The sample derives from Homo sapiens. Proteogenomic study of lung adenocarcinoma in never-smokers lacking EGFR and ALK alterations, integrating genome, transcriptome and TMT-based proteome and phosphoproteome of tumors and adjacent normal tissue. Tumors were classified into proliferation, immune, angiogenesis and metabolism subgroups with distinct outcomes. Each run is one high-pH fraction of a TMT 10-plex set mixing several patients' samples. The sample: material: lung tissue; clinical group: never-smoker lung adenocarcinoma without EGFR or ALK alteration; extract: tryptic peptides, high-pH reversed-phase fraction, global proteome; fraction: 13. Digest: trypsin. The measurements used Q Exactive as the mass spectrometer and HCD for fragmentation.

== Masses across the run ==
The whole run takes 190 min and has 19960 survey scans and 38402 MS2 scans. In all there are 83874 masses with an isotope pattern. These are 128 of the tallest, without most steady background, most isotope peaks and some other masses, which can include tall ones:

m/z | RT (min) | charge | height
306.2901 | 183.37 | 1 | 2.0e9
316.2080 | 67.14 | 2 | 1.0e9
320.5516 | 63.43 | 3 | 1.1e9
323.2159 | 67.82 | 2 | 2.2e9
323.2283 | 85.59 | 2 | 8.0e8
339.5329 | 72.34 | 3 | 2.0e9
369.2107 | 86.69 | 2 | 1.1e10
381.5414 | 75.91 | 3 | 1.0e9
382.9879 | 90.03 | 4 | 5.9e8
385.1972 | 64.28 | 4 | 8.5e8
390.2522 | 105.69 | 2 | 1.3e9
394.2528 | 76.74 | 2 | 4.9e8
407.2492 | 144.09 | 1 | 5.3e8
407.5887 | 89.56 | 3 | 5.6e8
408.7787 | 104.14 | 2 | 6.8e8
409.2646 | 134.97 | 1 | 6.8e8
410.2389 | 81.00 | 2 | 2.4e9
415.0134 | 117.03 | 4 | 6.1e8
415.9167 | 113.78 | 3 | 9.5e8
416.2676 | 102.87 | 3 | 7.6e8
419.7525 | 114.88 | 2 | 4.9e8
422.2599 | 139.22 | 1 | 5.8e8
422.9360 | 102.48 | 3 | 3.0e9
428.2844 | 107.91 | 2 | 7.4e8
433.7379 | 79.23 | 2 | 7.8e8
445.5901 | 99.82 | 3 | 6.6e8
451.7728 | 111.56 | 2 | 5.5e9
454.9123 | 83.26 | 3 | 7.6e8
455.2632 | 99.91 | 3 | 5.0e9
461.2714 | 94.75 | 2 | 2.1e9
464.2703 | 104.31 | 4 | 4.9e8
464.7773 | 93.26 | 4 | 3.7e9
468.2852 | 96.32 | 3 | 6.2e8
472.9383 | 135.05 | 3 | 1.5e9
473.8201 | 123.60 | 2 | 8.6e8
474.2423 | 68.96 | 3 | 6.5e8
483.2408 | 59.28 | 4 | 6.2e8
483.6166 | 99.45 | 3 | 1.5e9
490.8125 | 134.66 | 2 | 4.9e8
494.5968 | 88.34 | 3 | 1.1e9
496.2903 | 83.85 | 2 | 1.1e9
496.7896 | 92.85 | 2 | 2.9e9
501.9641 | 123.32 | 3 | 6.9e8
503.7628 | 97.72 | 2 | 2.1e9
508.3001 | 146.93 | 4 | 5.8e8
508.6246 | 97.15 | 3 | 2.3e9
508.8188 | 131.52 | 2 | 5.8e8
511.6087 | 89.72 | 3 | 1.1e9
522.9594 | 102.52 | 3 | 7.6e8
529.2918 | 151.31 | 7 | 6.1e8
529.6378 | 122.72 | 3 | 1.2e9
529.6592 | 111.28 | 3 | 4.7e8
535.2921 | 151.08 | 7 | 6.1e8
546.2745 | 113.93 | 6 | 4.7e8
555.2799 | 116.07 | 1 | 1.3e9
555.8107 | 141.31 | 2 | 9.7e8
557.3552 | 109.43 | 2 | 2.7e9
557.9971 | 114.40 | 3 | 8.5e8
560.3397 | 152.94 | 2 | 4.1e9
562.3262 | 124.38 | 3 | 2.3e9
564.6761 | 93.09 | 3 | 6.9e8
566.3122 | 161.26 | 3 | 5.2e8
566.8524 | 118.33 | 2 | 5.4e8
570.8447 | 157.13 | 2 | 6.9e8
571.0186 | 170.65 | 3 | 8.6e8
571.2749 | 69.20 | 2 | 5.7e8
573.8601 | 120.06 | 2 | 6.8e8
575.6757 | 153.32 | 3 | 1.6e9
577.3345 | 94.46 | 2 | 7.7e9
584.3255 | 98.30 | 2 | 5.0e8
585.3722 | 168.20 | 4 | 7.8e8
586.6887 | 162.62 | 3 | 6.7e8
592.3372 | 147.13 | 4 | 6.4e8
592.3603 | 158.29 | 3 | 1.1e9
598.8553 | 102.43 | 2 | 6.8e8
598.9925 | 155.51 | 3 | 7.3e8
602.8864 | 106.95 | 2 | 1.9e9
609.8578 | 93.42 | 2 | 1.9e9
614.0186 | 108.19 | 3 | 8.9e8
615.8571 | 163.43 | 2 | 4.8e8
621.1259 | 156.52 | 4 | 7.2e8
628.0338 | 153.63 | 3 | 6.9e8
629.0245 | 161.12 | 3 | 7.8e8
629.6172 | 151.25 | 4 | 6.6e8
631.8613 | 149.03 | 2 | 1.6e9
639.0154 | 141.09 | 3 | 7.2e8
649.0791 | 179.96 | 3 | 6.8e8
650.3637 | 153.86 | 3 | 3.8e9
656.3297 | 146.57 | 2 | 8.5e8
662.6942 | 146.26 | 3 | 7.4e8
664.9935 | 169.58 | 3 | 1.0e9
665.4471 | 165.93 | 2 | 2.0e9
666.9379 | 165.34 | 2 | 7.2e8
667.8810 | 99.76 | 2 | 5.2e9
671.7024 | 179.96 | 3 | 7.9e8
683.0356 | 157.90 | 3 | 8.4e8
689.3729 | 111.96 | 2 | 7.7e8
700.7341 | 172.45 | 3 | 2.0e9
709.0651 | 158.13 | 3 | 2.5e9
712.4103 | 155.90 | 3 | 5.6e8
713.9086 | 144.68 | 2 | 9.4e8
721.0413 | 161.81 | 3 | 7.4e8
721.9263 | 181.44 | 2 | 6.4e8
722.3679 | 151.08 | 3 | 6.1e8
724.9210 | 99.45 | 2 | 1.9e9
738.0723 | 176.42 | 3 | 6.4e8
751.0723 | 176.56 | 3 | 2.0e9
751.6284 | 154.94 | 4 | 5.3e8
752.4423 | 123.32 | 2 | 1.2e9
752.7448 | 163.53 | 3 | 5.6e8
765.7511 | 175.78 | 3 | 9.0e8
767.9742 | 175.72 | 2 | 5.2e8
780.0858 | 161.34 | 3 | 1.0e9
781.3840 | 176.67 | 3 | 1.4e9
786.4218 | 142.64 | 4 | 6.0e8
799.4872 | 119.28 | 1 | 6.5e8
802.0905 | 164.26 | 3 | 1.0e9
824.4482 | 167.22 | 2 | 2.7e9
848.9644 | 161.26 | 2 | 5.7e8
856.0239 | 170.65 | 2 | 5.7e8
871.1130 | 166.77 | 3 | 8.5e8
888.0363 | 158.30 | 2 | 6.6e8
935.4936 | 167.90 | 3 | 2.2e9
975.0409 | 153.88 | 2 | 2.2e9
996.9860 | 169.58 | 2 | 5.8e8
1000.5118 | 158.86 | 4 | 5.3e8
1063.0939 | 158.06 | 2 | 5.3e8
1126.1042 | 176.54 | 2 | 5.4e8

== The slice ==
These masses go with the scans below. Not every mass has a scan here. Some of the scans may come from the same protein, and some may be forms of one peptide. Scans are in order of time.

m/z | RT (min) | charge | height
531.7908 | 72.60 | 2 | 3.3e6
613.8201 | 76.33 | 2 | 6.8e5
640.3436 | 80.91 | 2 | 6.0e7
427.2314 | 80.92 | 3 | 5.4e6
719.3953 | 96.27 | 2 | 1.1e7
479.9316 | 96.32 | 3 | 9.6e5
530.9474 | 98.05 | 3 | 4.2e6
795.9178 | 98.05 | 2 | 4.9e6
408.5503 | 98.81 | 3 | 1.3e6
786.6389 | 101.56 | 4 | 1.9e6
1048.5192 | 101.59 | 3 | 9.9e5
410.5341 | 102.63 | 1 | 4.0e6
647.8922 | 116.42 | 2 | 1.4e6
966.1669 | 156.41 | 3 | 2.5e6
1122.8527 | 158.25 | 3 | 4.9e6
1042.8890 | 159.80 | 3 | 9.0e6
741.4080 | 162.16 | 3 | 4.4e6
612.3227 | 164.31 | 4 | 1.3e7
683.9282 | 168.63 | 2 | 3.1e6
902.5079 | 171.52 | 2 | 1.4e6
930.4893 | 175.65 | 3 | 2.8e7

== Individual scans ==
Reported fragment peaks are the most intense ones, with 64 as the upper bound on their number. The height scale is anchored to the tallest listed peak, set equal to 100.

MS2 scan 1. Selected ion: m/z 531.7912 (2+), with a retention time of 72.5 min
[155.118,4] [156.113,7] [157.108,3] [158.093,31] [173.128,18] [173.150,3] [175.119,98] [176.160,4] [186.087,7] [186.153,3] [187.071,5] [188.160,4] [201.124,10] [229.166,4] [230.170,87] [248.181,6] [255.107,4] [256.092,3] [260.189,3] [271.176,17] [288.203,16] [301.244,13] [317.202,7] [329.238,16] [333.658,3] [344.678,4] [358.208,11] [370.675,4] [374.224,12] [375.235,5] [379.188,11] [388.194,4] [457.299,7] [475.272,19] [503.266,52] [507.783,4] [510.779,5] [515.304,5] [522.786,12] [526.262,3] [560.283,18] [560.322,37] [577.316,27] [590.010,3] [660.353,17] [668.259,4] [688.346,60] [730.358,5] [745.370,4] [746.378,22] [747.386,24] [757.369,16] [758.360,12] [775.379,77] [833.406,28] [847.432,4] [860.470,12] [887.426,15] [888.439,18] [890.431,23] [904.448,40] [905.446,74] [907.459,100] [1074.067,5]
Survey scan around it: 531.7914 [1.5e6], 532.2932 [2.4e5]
Ion assignments:
mz,ion
175.119,y1
230.170,intact tag
775.379,b6
688.346,b5
503.266,b3
158.093,y1-NH3
747.386,a6
746.378,y7
475.272,a3
173.128,SL-CO internal
560.283,b4
271.176,y2-NH3
660.353,a5
288.203,y2
757.369,b6-H2O
522.786,parent-H2O^2+
374.224,b2
358.208,y3-NH3
201.124,SL internal
186.087,GQ internal
317.202,b1
375.235,y3
187.071,GE internal
157.108,y1-H2O
Possible peptides:
- (tmt)-SGEGQSLR: 99%
From: Ubiquitin recognition factor in ER-associated degradation protein 1 (UFD1, Q92890)

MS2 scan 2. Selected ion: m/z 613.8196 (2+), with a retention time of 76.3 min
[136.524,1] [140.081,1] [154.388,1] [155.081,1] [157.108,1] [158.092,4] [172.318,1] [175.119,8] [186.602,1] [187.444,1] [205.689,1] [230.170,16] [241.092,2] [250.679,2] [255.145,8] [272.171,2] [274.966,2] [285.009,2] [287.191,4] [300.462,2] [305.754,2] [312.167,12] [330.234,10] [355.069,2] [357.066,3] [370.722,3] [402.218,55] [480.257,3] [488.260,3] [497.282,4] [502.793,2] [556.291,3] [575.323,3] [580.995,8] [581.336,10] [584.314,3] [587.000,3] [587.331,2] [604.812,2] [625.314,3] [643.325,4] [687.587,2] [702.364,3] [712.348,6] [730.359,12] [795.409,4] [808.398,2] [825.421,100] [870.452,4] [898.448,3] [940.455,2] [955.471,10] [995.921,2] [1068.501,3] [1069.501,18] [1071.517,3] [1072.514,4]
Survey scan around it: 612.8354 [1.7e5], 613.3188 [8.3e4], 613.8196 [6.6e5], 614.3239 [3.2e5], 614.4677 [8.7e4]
Ion assignments:
mz,ion
825.421,y9
402.218,b2
230.170,intact tag
312.167,y3-NH3
730.359,b6
955.471,b9
255.145,y2-NH3
175.119,y1
712.348,b6-H2O
497.282,y5
870.452,a8
287.191,b1
643.325,b5
158.092,y1-NH3
898.448,b8
480.257,y5-NH3
625.314,b5-H2O
584.314,y6
556.291,b4
702.364,a6
808.398,y9-NH3
940.455,y10
604.812,parent-H2O^2+
272.171,y2
157.108,y1-H2O
155.081,PG internal
Possible peptides:
- (tmt)-GDPGSSPAGPR: 99%
From: Calcium-binding and coiled-coil domain-containing protein 1 (CALCOCO1, Q9P1Z2)

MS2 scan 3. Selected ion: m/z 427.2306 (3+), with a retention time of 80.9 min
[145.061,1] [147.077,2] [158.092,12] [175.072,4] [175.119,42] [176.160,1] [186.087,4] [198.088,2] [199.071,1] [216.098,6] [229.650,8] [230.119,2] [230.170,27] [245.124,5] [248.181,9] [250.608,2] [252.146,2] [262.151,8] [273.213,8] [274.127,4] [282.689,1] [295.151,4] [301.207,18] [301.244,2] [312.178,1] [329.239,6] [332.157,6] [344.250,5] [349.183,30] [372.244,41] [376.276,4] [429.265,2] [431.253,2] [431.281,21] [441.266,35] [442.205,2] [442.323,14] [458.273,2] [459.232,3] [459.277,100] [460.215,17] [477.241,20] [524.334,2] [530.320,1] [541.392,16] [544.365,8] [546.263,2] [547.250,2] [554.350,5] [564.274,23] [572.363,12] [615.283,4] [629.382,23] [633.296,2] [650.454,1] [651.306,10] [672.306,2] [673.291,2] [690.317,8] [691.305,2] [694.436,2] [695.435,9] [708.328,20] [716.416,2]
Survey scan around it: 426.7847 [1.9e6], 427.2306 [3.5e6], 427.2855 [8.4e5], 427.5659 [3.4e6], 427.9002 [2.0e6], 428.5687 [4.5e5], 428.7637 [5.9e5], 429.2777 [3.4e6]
Ion assignments:
mz,ion
459.277,b3
175.119,y1
372.244,b2
441.266,b3-H2O
349.183,y3
230.170,intact tag
564.274,y5
629.382,b5
431.281,a3
708.328,y7
477.241,y4
301.207,b1
460.215,y4-NH3
572.363,b4
158.092,y1-NH3
651.306,y6
690.317,y7-H2O
273.213,a1
544.365,a4
262.151,y2
216.098,SQ internal
332.157,y3-NH3
344.250,a2
245.124,y2-NH3
554.350,b4-H2O
274.127,y5-NH3^2+
175.072,SS internal
459.232,y4-H2O
198.088,SQ-H2O internal
147.077,SS-CO internal
230.119,y4-H2O^2+
691.305,y7-NH3
546.263,y5-H2O
716.416,b6
547.250,y5-NH3
633.296,y6-H2O
145.061,GS internal
Possible peptides:
- (tmt)-AASLGSSQSSR: 99%
From: Isoform 5 of Calpastatin (CAST, P20810-5)

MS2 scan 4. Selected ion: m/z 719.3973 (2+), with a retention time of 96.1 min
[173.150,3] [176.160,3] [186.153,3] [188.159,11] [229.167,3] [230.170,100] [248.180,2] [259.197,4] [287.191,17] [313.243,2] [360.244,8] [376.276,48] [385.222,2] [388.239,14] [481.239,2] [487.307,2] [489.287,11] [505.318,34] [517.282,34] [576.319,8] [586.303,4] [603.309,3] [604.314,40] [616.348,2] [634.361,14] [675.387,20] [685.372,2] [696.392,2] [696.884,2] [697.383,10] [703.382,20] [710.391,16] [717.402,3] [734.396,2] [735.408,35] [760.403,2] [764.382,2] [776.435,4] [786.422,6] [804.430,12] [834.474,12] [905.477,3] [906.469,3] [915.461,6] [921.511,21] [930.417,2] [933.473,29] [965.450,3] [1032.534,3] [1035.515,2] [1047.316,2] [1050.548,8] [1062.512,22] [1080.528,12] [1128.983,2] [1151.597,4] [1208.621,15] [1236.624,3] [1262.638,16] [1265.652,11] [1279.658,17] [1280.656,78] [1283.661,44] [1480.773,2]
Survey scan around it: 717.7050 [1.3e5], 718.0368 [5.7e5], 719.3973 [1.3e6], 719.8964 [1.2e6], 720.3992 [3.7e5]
Ion assignments:
mz,ion
230.170,intact tag
376.276,y1
604.314,b4
735.408,y4
517.282,b3
505.318,y2
933.473,b7
1062.512,b8
921.511,y6
675.387,a5
703.382,b5
287.191,b1
710.391,parent-H2O^2+
388.239,b2
634.361,y3
804.430,b6
834.474,y5
489.287,a3
576.319,a4
360.244,a2
1050.548,y7
915.461,b7-H2O
786.422,b6-H2O
586.303,b4-H2O
259.197,a1
1151.597,y8
776.435,a6
717.402,y4-H2O
905.477,a7
1032.534,y7-H2O
487.307,y2-H2O
616.348,y3-H2O
685.372,b5-H2O
Possible peptides:
- (tmt)-GTESVTEEK(tmt): 99%
From: Signal transducer and activator of transcription 6 (STAT6, P42226)

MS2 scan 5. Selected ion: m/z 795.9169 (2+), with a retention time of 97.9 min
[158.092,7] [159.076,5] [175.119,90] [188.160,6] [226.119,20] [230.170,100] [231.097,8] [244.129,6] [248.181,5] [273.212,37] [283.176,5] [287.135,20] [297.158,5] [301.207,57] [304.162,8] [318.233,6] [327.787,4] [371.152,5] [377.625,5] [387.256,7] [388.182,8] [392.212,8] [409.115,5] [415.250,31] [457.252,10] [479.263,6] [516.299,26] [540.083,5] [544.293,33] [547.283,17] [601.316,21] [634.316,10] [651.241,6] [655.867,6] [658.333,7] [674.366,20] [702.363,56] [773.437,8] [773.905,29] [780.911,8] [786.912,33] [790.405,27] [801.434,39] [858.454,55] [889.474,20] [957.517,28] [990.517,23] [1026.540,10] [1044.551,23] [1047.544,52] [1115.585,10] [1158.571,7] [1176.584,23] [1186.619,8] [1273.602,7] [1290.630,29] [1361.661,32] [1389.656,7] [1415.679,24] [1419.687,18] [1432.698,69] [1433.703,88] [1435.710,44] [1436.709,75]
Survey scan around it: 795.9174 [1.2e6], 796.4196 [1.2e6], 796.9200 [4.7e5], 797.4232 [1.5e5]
Ion assignments:
mz,ion
230.170,intact tag
175.119,y1
301.207,b1
702.363,b5
858.454,b7
1047.544,y11
801.434,b6
273.212,a1
544.293,b3
786.912,parent-H2O^2+
415.250,b2
1290.630,y13
957.517,b8
790.405,y8
516.299,a3
990.517,y10
1176.584,y12
1044.551,b9
601.316,b4
287.135,y2-NH3
674.366,a5
226.119,GVS-H2O internal
889.474,y9
547.283,y5
634.316,y6
1115.585,b10
1026.540,b9-H2O
231.097,TE internal
388.182,y3-NH3
773.437,a6
1186.619,b11
304.162,y2
158.092,y1-NH3
387.256,a2
1273.602,y13-NH3
1158.571,y12-H2O
244.129,GVS internal
159.076,GT internal
Possible peptides:
- (tmt)-ANEGTVGVSAATER: 99%
From: Alkaline phosphatase, tissue-nonspecific isozyme (ALPL, P05186)

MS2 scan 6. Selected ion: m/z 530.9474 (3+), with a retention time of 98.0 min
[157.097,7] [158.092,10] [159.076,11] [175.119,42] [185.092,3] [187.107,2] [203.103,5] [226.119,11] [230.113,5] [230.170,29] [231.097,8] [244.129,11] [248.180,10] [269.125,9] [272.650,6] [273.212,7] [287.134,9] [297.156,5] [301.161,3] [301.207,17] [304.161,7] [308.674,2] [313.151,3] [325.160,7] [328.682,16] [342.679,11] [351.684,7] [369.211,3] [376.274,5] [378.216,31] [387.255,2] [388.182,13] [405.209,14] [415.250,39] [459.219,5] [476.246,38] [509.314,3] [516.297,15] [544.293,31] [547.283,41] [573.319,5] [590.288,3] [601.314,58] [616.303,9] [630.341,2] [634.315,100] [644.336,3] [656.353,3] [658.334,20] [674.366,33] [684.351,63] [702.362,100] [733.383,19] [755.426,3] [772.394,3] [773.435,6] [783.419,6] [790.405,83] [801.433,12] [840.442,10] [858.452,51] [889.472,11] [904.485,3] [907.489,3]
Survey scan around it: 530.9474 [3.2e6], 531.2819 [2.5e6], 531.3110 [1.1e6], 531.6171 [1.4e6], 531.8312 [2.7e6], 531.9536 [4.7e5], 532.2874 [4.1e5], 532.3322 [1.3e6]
Same neutral mass as scan 5, in a different charge state and at about the same time. Shared peaks include scan 5's b6, b7, y1, y2, y5, y6, y8 and y9.
Ion assignments:
mz,ion
634.315,y6
702.362,b5
790.405,y8
684.351,b5-H2O
601.314,b4
858.452,b7
175.119,y1
547.283,y5
415.250,b2
476.246,y4
674.366,a5
544.293,b3
230.170,intact tag
733.383,y7
301.207,b1
516.297,a3
405.209,y3
388.182,y3-NH3
801.433,b6
159.076,GT internal
244.129,GVS internal
226.119,GVS-H2O internal
889.472,y9
158.092,y1-NH3
840.442,b7-H2O
616.303,y6-H2O
287.134,y2-NH3
231.097,TE internal
273.212,a1
304.161,y2
157.097,VG internal
773.435,a6
783.419,b6-H2O
459.219,y4-NH3
230.113,y4-NH3^2+
573.319,a4
203.103,TE-CO internal
772.394,y8-H2O
187.107,VS internal
387.255,a2
Possible peptides:
- (tmt)-ANEGTVGVSAATER: 99%
From: Alkaline phosphatase, tissue-nonspecific isozyme (ALPL, P05186)

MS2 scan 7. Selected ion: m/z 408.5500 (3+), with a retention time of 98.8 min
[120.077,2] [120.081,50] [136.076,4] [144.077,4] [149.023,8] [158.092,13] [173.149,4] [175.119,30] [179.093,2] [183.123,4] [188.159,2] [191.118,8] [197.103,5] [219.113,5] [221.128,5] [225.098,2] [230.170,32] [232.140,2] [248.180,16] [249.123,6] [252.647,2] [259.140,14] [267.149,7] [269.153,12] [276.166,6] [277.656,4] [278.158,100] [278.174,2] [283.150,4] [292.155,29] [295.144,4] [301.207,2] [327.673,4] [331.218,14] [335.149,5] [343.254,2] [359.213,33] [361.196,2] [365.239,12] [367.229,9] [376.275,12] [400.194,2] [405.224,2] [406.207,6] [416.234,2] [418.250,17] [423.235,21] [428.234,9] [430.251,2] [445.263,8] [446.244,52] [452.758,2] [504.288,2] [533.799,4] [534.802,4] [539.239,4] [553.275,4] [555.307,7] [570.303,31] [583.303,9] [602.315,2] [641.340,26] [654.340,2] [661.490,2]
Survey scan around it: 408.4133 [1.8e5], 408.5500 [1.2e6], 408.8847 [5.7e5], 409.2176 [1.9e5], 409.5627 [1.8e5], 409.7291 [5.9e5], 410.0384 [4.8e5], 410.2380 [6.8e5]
Ion assignments:
mz,ion
446.244,b2
120.081,immonium F
359.213,b1
230.170,intact tag
570.303,y4
175.119,y1
292.155,b3^2+
641.340,y5
423.235,y3
418.250,a2
331.218,a1
259.140,y2-NH3
158.092,y1-NH3
583.303,b3
428.234,b2-H2O
191.118,AF-CO internal
555.307,a3
267.149,FF-CO internal
406.207,y3-NH3
276.166,y2
249.123,FT internal
197.103,SH-CO internal
219.113,AF internal
221.128,FT-CO internal
327.673,b4^2+
295.144,FF internal
283.150,b3-H2O^2+
553.275,y4-NH3
225.098,SH internal
654.340,b4
405.224,y3-H2O
Possible peptides:
- (tmt)-ESHAFFTR: 99%
From: Cochlin (COCH, O43405)

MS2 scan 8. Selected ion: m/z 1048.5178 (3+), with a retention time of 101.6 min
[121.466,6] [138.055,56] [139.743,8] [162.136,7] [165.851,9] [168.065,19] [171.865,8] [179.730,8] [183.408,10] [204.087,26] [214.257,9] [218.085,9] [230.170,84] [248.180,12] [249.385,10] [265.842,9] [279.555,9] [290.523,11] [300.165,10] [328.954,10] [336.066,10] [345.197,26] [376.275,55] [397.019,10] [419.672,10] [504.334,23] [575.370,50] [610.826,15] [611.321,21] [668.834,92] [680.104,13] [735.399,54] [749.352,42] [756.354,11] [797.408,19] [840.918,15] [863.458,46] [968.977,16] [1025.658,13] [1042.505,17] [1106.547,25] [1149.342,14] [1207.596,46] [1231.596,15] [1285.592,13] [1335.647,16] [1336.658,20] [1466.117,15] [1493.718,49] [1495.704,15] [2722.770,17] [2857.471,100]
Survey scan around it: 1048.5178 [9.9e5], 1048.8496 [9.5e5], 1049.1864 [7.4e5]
Ion assignments:
mz,ion
668.834,b8^2+
230.170,intact tag
376.275,y1
735.399,y4
575.370,y3
863.458,y5
1207.596,y8
749.352,b5
345.197,b1
1106.547,y7
504.334,y2
611.321,b7^2+
1336.658,b8
797.408,b11^2+
1042.505,parent-H2O^3+
1335.647,y9
968.977,b14^2+
840.918,b12^2+
Possible peptides:
- (tmt)-DTTSDK(tmt)DDSLGSQQTNEQC(cam)AQK(tmt): 99%
From: Nuclear autoantigen Sp-100 (SP100, P23497)

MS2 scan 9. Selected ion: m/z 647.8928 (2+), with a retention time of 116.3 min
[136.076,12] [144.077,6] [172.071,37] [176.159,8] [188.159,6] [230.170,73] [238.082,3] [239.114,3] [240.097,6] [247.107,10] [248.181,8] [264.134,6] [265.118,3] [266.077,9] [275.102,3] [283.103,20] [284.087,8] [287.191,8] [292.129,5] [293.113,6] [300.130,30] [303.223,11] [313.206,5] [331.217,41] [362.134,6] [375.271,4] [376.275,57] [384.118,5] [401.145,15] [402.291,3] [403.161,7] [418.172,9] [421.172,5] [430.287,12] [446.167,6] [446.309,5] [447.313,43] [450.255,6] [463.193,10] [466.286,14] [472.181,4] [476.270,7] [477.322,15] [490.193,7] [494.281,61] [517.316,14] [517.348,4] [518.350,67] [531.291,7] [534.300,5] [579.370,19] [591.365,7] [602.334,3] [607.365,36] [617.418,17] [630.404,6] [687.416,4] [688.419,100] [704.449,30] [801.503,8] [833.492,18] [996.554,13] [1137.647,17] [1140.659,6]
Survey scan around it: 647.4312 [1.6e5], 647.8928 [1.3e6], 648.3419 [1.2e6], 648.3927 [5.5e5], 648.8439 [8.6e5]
Ion assignments:
mz,ion
688.419,y4
230.170,intact tag
494.281,b2
376.275,y1
331.217,b1
607.365,b3
579.370,a3
477.322,y2
466.286,a2
136.076,immonium Y
303.223,a1
801.503,y5
476.270,b2-H2O
591.365,y3
Possible peptides:
- (tmt)-TYIPNTK(tmt): 99%
From: Calcium-binding and coiled-coil domain-containing protein 1 (CALCOCO1, Q9P1Z2)

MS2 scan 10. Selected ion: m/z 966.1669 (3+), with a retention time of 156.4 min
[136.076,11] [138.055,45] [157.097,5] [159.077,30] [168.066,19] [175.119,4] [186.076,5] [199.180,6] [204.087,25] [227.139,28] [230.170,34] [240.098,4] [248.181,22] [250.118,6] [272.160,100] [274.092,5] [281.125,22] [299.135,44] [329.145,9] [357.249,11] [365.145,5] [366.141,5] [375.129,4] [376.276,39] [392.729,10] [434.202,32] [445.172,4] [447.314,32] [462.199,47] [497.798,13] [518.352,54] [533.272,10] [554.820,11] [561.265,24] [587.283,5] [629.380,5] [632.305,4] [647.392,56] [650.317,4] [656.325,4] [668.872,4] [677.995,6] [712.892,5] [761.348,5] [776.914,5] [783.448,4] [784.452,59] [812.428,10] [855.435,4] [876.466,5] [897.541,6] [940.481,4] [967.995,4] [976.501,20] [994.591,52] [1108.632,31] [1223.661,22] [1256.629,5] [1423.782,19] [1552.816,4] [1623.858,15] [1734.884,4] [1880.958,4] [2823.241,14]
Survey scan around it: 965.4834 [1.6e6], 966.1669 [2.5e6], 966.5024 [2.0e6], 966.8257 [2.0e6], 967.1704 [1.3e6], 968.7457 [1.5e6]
Ion assignments:
mz,ion
272.160,b3
784.452,y5
647.392,y4
518.352,y3
994.591,y7
462.199,PSNY internal
299.135,PSN internal
376.276,y1
230.170,intact tag
447.314,y2
1108.632,y8
159.077,b2
561.265,PSNYV internal
1223.661,y9
281.125,PSN-H2O internal
976.501,y16^2+
1423.782,y11
1623.858,y13
497.798,y7^2+
554.820,y8^2+
136.076,immonium Y
392.729,y5^2+
812.428,y13^2+
329.145,AEQ internal
897.541,y6
365.145,SNY internal
629.380,y4-H2O
1256.629,y21^2+
876.466,y14^2+
776.914,y12^2+
1880.958,y15
1552.816,y12
632.305,PSNYVA internal
967.995,y16-NH3^2+
1734.884,y14-NH3
668.872,y10^2+
Possible peptides:
- TGLIPSNYVAEQAESIDNPLHEAAK(tmt): 99%
From: Osteoclast-stimulating factor 1 (OSTF1, Q92882)

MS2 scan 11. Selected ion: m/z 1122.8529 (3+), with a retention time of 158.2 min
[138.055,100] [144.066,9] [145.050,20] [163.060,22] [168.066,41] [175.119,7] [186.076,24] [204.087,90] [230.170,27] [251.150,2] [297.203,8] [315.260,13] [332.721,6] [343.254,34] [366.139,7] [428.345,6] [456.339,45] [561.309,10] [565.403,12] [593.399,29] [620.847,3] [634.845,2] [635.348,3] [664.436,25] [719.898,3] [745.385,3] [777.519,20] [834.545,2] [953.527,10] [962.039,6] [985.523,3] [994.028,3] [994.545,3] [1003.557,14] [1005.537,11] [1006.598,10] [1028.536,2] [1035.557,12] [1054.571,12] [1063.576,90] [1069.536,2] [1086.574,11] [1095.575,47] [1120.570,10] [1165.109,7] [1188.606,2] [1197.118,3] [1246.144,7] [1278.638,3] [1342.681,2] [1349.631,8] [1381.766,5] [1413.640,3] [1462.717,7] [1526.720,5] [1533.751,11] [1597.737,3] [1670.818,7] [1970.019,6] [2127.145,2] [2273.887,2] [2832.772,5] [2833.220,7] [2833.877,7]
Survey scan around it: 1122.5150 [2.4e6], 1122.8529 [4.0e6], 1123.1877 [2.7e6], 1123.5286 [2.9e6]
Ion assignments:
mz,ion
138.055,oxonium HexNAc fragment
204.087,oxonium HexNAc
1095.575,Y1^2+
456.339,b2
168.066,oxonium HexNAc-2H2O
343.254,b1
593.399,b3
230.170,intact tag
664.436,b4
186.076,oxonium HexNAc-H2O
777.519,b5
315.260,a1
565.403,a3
1006.598,b8
561.309,b9^2+
144.066,oxonium HexNAc fragment
297.203,b3^2+
175.119,y1
366.139,oxonium HexHexNAc
428.345,a2
332.721,b4^2+
1381.766,b11
994.028,Y0^2+
635.348,b10^2+ M+1
719.898,b12^2+
1197.118,Y2^2+
634.845,b10^2+
834.545,b6
251.150,LH internal
Possible peptides:
- (tmt)-LLHALGGDDFLGM(ox)LN(HexNAc2Hex6)R picked at isotope +1: 90%
From: Prenylcysteine oxidase 1 (PCYOX1, Q9UHG3)

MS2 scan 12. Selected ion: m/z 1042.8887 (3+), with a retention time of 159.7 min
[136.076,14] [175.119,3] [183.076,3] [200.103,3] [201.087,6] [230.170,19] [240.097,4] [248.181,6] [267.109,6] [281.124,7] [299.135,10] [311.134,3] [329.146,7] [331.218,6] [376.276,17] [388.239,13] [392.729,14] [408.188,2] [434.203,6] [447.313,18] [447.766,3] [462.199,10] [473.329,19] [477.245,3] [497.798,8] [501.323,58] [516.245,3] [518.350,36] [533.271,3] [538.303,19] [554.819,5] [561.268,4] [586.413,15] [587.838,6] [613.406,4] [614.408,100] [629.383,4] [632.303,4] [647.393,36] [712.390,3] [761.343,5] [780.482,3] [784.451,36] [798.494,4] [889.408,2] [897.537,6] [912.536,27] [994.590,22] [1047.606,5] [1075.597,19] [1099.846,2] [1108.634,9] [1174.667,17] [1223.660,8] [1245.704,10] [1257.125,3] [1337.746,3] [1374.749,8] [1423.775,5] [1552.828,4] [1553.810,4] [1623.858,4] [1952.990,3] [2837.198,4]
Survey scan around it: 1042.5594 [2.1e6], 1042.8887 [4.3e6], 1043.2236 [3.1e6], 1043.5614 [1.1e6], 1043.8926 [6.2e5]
Ion assignments:
mz,ion
614.408,b4
501.323,b3
647.393,y4
518.350,y3
784.451,y5
912.536,b7
994.590,y7
473.329,a3
230.170,intact tag
1075.597,b8
447.313,y2
376.276,y1
1174.667,b9
586.413,a4
136.076,immonium Y
392.729,y5^2+
388.239,b2
462.199,PSNY internal
299.135,PSN internal
1245.704,b10
1108.634,y8
1223.660,y9
1374.749,b11
497.798,y7^2+
329.146,AEQ internal
281.124,PSN-H2O internal
267.109,HE internal
201.087,AE internal
897.537,y6
331.218,b1
1423.775,y11
554.819,y8^2+
1047.606,a8
629.383,y4-H2O
798.494,b6
632.303,PSNYVA internal
1623.858,y13
561.268,PSNYV internal
1552.828,y12
311.134,AEQ-H2O internal
200.103,QA internal
477.245,PLHE internal
712.390,y11^2+
183.076,AE-H2O internal
780.482,b6-H2O
Possible peptides:
- (tmt)-TGLIPSNYVAEQAESIDNPLHEAAK(tmt) picked at isotope +1: 85%
- (tmt)-TGLIPSNYVAEQ(deam)AESIDNPLHEAAK(tmt): 5%
The extra dalton could be deamidation or an isotope peak.
From: Osteoclast-stimulating factor 1 (OSTF1, Q92882)

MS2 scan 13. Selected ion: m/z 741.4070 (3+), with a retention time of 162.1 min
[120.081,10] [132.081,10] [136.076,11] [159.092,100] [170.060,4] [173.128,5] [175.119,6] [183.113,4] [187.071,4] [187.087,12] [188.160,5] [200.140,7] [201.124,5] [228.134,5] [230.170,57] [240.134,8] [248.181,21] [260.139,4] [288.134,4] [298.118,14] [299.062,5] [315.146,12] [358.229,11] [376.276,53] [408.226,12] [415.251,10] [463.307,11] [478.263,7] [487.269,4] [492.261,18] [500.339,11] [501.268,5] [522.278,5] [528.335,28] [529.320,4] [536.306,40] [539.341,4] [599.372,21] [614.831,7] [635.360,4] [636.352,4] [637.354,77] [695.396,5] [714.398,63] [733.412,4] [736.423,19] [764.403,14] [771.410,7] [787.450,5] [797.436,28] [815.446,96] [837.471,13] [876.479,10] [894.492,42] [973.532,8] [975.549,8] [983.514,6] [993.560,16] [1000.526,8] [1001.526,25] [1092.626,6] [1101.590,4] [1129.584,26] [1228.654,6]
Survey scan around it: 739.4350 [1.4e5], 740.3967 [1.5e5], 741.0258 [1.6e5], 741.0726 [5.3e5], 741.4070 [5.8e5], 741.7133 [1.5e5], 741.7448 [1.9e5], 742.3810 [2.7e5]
Ion assignments:
mz,ion
159.092,immonium W
815.446,b6
637.354,y3
714.398,b5
230.170,intact tag
376.276,y1
894.492,y6
536.306,y2
528.335,b3
797.436,b6-H2O
1129.584,b8
1001.526,b7
599.372,b4
736.423,y4
993.560,y7
837.471,y5
315.146,WQ internal
358.229,b1
500.339,a3
876.479,y6-H2O
415.251,b2
975.549,y7-H2O
973.532,a7
200.140,QV-CO internal
1092.626,y8
1228.654,b9
983.514,b7-H2O
787.450,a6
201.124,TV internal
228.134,QV internal
173.128,TV-CO internal
260.139,TW-CO internal
187.071,AD internal
1101.590,a8
288.134,TW internal
183.113,TV-H2O internal
Possible peptides:
- (tmt)-QGIADTWQVVGTVTC(cam)K(tmt) picked at isotope +1: 99%
From: AP-5 complex subunit mu-1 (AP5M1, Q9H0R1)

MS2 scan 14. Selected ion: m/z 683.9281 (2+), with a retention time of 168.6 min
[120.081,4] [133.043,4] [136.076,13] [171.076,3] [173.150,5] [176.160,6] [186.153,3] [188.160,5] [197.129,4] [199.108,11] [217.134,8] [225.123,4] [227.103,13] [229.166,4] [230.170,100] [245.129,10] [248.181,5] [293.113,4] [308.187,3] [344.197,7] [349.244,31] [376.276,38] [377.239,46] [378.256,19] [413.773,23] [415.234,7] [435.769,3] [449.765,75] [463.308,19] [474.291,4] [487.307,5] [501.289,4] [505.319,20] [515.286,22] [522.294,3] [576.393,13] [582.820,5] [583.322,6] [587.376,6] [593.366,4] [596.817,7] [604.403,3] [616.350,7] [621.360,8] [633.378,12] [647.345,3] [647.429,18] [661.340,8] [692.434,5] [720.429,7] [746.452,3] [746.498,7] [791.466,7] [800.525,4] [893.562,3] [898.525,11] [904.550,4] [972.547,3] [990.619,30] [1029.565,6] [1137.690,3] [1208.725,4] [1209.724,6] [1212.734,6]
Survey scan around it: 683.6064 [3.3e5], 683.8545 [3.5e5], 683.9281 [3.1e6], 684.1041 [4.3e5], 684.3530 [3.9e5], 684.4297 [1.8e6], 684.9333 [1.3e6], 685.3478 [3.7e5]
Ion assignments:
mz,ion
230.170,intact tag
377.239,b1
376.276,y1
349.244,a1
990.619,y7
463.308,y2
647.429,y4
576.393,y3
621.360,b3
415.234,PFVA internal
720.429,b4
344.197,PFV internal
746.498,y5
791.466,b5
692.434,a4
120.081,immonium F
474.291,b2
904.550,b6
593.366,a3
893.562,y6
Possible peptides:
- (tmt)-FPFVALSK(tmt): 99%
From: Alkaline phosphatase, tissue-nonspecific isozyme (ALPL, P05186)

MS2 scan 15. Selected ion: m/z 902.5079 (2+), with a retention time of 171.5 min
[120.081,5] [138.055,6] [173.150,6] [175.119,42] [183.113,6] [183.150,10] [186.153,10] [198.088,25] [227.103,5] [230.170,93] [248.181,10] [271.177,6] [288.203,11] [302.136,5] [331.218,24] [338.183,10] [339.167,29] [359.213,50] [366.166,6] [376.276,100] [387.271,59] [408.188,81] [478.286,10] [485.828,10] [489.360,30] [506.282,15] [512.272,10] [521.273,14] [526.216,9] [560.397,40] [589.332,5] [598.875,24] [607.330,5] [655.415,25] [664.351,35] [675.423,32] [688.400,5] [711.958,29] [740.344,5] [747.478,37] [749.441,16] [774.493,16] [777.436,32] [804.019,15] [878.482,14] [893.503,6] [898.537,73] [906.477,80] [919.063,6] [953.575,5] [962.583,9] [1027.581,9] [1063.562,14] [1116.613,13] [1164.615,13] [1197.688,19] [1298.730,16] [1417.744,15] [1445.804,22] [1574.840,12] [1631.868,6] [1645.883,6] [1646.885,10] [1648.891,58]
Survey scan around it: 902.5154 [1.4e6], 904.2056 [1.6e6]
Ion assignments:
mz,ion
230.170,intact tag
906.477,b6
898.537,y8
387.271,y3
359.213,b1
175.119,y1
664.351,b4
777.436,b5
331.218,a1
1445.804,y13
1197.688,y11
749.441,a5
1298.730,y12
1417.744,b11
506.282,b2
878.482,a6
1116.613,b8
288.203,y2
512.272,PIVSD internal
478.286,a2
1027.581,y9
893.503,parent-H2O^2+
271.177,y2-NH3
607.330,b3
120.081,immonium F
688.400,y6
302.136,VSD internal
589.332,y5
Possible peptides:
- (tmt)-EFTGLEPIVSDVIR: 99%
From: Cochlin (COCH, O43405)

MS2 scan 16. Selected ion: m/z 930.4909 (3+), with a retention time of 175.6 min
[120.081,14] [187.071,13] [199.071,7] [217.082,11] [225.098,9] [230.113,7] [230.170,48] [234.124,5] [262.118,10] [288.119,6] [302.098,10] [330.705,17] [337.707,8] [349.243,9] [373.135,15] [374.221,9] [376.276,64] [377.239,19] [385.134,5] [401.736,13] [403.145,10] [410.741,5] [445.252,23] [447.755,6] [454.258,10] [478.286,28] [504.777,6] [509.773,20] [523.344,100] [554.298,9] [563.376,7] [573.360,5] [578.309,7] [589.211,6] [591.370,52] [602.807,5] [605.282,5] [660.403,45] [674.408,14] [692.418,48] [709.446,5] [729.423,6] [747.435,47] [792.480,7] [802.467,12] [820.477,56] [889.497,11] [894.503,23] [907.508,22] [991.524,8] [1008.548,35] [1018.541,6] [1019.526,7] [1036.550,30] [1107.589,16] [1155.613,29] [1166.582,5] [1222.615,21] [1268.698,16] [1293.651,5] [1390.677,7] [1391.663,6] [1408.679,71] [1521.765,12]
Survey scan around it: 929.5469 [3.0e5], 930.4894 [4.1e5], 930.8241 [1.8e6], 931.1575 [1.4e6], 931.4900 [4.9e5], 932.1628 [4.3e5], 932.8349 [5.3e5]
Ion assignments:
mz,ion
523.344,y2
1408.679,b11
376.276,y1
820.477,b5
591.370,b3
692.418,b4
230.170,intact tag
747.435,y4
660.403,y3
1008.548,y6
1036.550,b7
1155.613,y7
478.286,b2
894.503,y5
907.508,b6
1222.615,b9
377.239,b1
330.705,y3^2+
1107.589,b8
1268.698,y8
373.135,ADAD internal
120.081,immonium F
674.408,b4-H2O
187.071,AD internal
802.467,b5-H2O
1521.765,b12
889.497,b6-H2O
217.082,SE internal
262.118,FN internal
302.098,DAD internal
403.145,SEAD internal
349.243,a1
374.221,y4^2+
225.098,SH internal
991.524,y6-NH3
1019.526,b7-NH3
563.376,a3
578.309,y7^2+
1390.677,b11-H2O
199.071,SE-H2O internal
230.113,TQ internal
792.480,a5
288.119,SEA internal
1391.663,b11-NH3
1018.541,b7-H2O
729.423,y4-H2O
504.777,y6^2+
447.755,y5^2+
234.124,FN-CO internal
1293.651,b10
573.360,b3-H2O
Possible peptides:
- (tmt)-FTLTQSEADADILFNFSHFK(tmt): 99%
From: Tubulin--tyrosine ligase-like protein 12 (TTLL12, Q14166)

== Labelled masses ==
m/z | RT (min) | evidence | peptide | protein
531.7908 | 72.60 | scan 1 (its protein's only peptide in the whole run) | (tmt)-SGEGQSLR | UFD1 (rests on one peptide)
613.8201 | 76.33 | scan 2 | (tmt)-GDPGSSPAGPR | CALCOCO1
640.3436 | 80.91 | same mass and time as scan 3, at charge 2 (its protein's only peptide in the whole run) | (tmt)-AASLGSSQSSR | CAST (rests on one peptide)
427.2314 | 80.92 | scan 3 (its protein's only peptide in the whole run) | (tmt)-AASLGSSQSSR | CAST (rests on one peptide)
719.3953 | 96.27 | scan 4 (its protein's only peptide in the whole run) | (tmt)-GTESVTEEK(tmt) | STAT6 (rests on one peptide)
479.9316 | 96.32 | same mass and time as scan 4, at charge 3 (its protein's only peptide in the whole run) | (tmt)-GTESVTEEK(tmt) | STAT6 (rests on one peptide)
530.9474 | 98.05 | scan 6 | (tmt)-ANEGTVGVSAATER | ALPL
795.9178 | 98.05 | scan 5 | (tmt)-ANEGTVGVSAATER | ALPL
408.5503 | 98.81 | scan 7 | (tmt)-ESHAFFTR | COCH
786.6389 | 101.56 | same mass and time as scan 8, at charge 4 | (tmt)-DTTSDK(tmt)DDSLGSQQTNEQC(cam)AQK(tmt) | SP100
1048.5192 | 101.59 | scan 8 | (tmt)-DTTSDK(tmt)DDSLGSQQTNEQC(cam)AQK(tmt) | SP100
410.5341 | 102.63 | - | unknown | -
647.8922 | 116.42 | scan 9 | (tmt)-TYIPNTK(tmt) | CALCOCO1
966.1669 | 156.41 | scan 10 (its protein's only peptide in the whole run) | TGLIPSNYVAEQAESIDNPLHEAAK(tmt) | OSTF1 (rests on one peptide)
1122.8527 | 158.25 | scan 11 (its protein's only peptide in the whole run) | (tmt)-LLHALGGDDFLGM(ox)LN(HexNAc2Hex6)R picked at isotope +1 | PCYOX1 (rests on one peptide)
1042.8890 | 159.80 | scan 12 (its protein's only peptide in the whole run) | (tmt)-TGLIPSNYVAEQAESIDNPLHEAAK(tmt) picked at isotope +1 | OSTF1 (rests on one peptide)
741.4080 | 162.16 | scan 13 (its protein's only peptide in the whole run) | (tmt)-QGIADTWQVVGTVTC(cam)K(tmt) picked at isotope +1 | AP5M1 (rests on one peptide)
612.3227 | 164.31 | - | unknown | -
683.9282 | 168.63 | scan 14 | (tmt)-FPFVALSK(tmt) | ALPL
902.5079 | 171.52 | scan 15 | (tmt)-EFTGLEPIVSDVIR | COCH
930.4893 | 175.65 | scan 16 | (tmt)-FTLTQSEADADILFNFSHFK(tmt) | TTLL12

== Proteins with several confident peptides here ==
- Scans 2 and 9: 2 peptides of Calcium-binding and coiled-coil domain-containing protein 1 (CALCOCO1, Q9P1Z2). These scans cover residues 23-29 and 558-568 of its 691 residues.
- Scans 5, 6 and 14: 2 peptides of Alkaline phosphatase, tissue-nonspecific isozyme (ALPL, P05186). These scans cover residues 92-99 and 123-136 of its 524 residues.
- Scans 7 and 15: 2 peptides of Cochlin (COCH, O43405). These scans cover residues 518-539 of its 550 residues.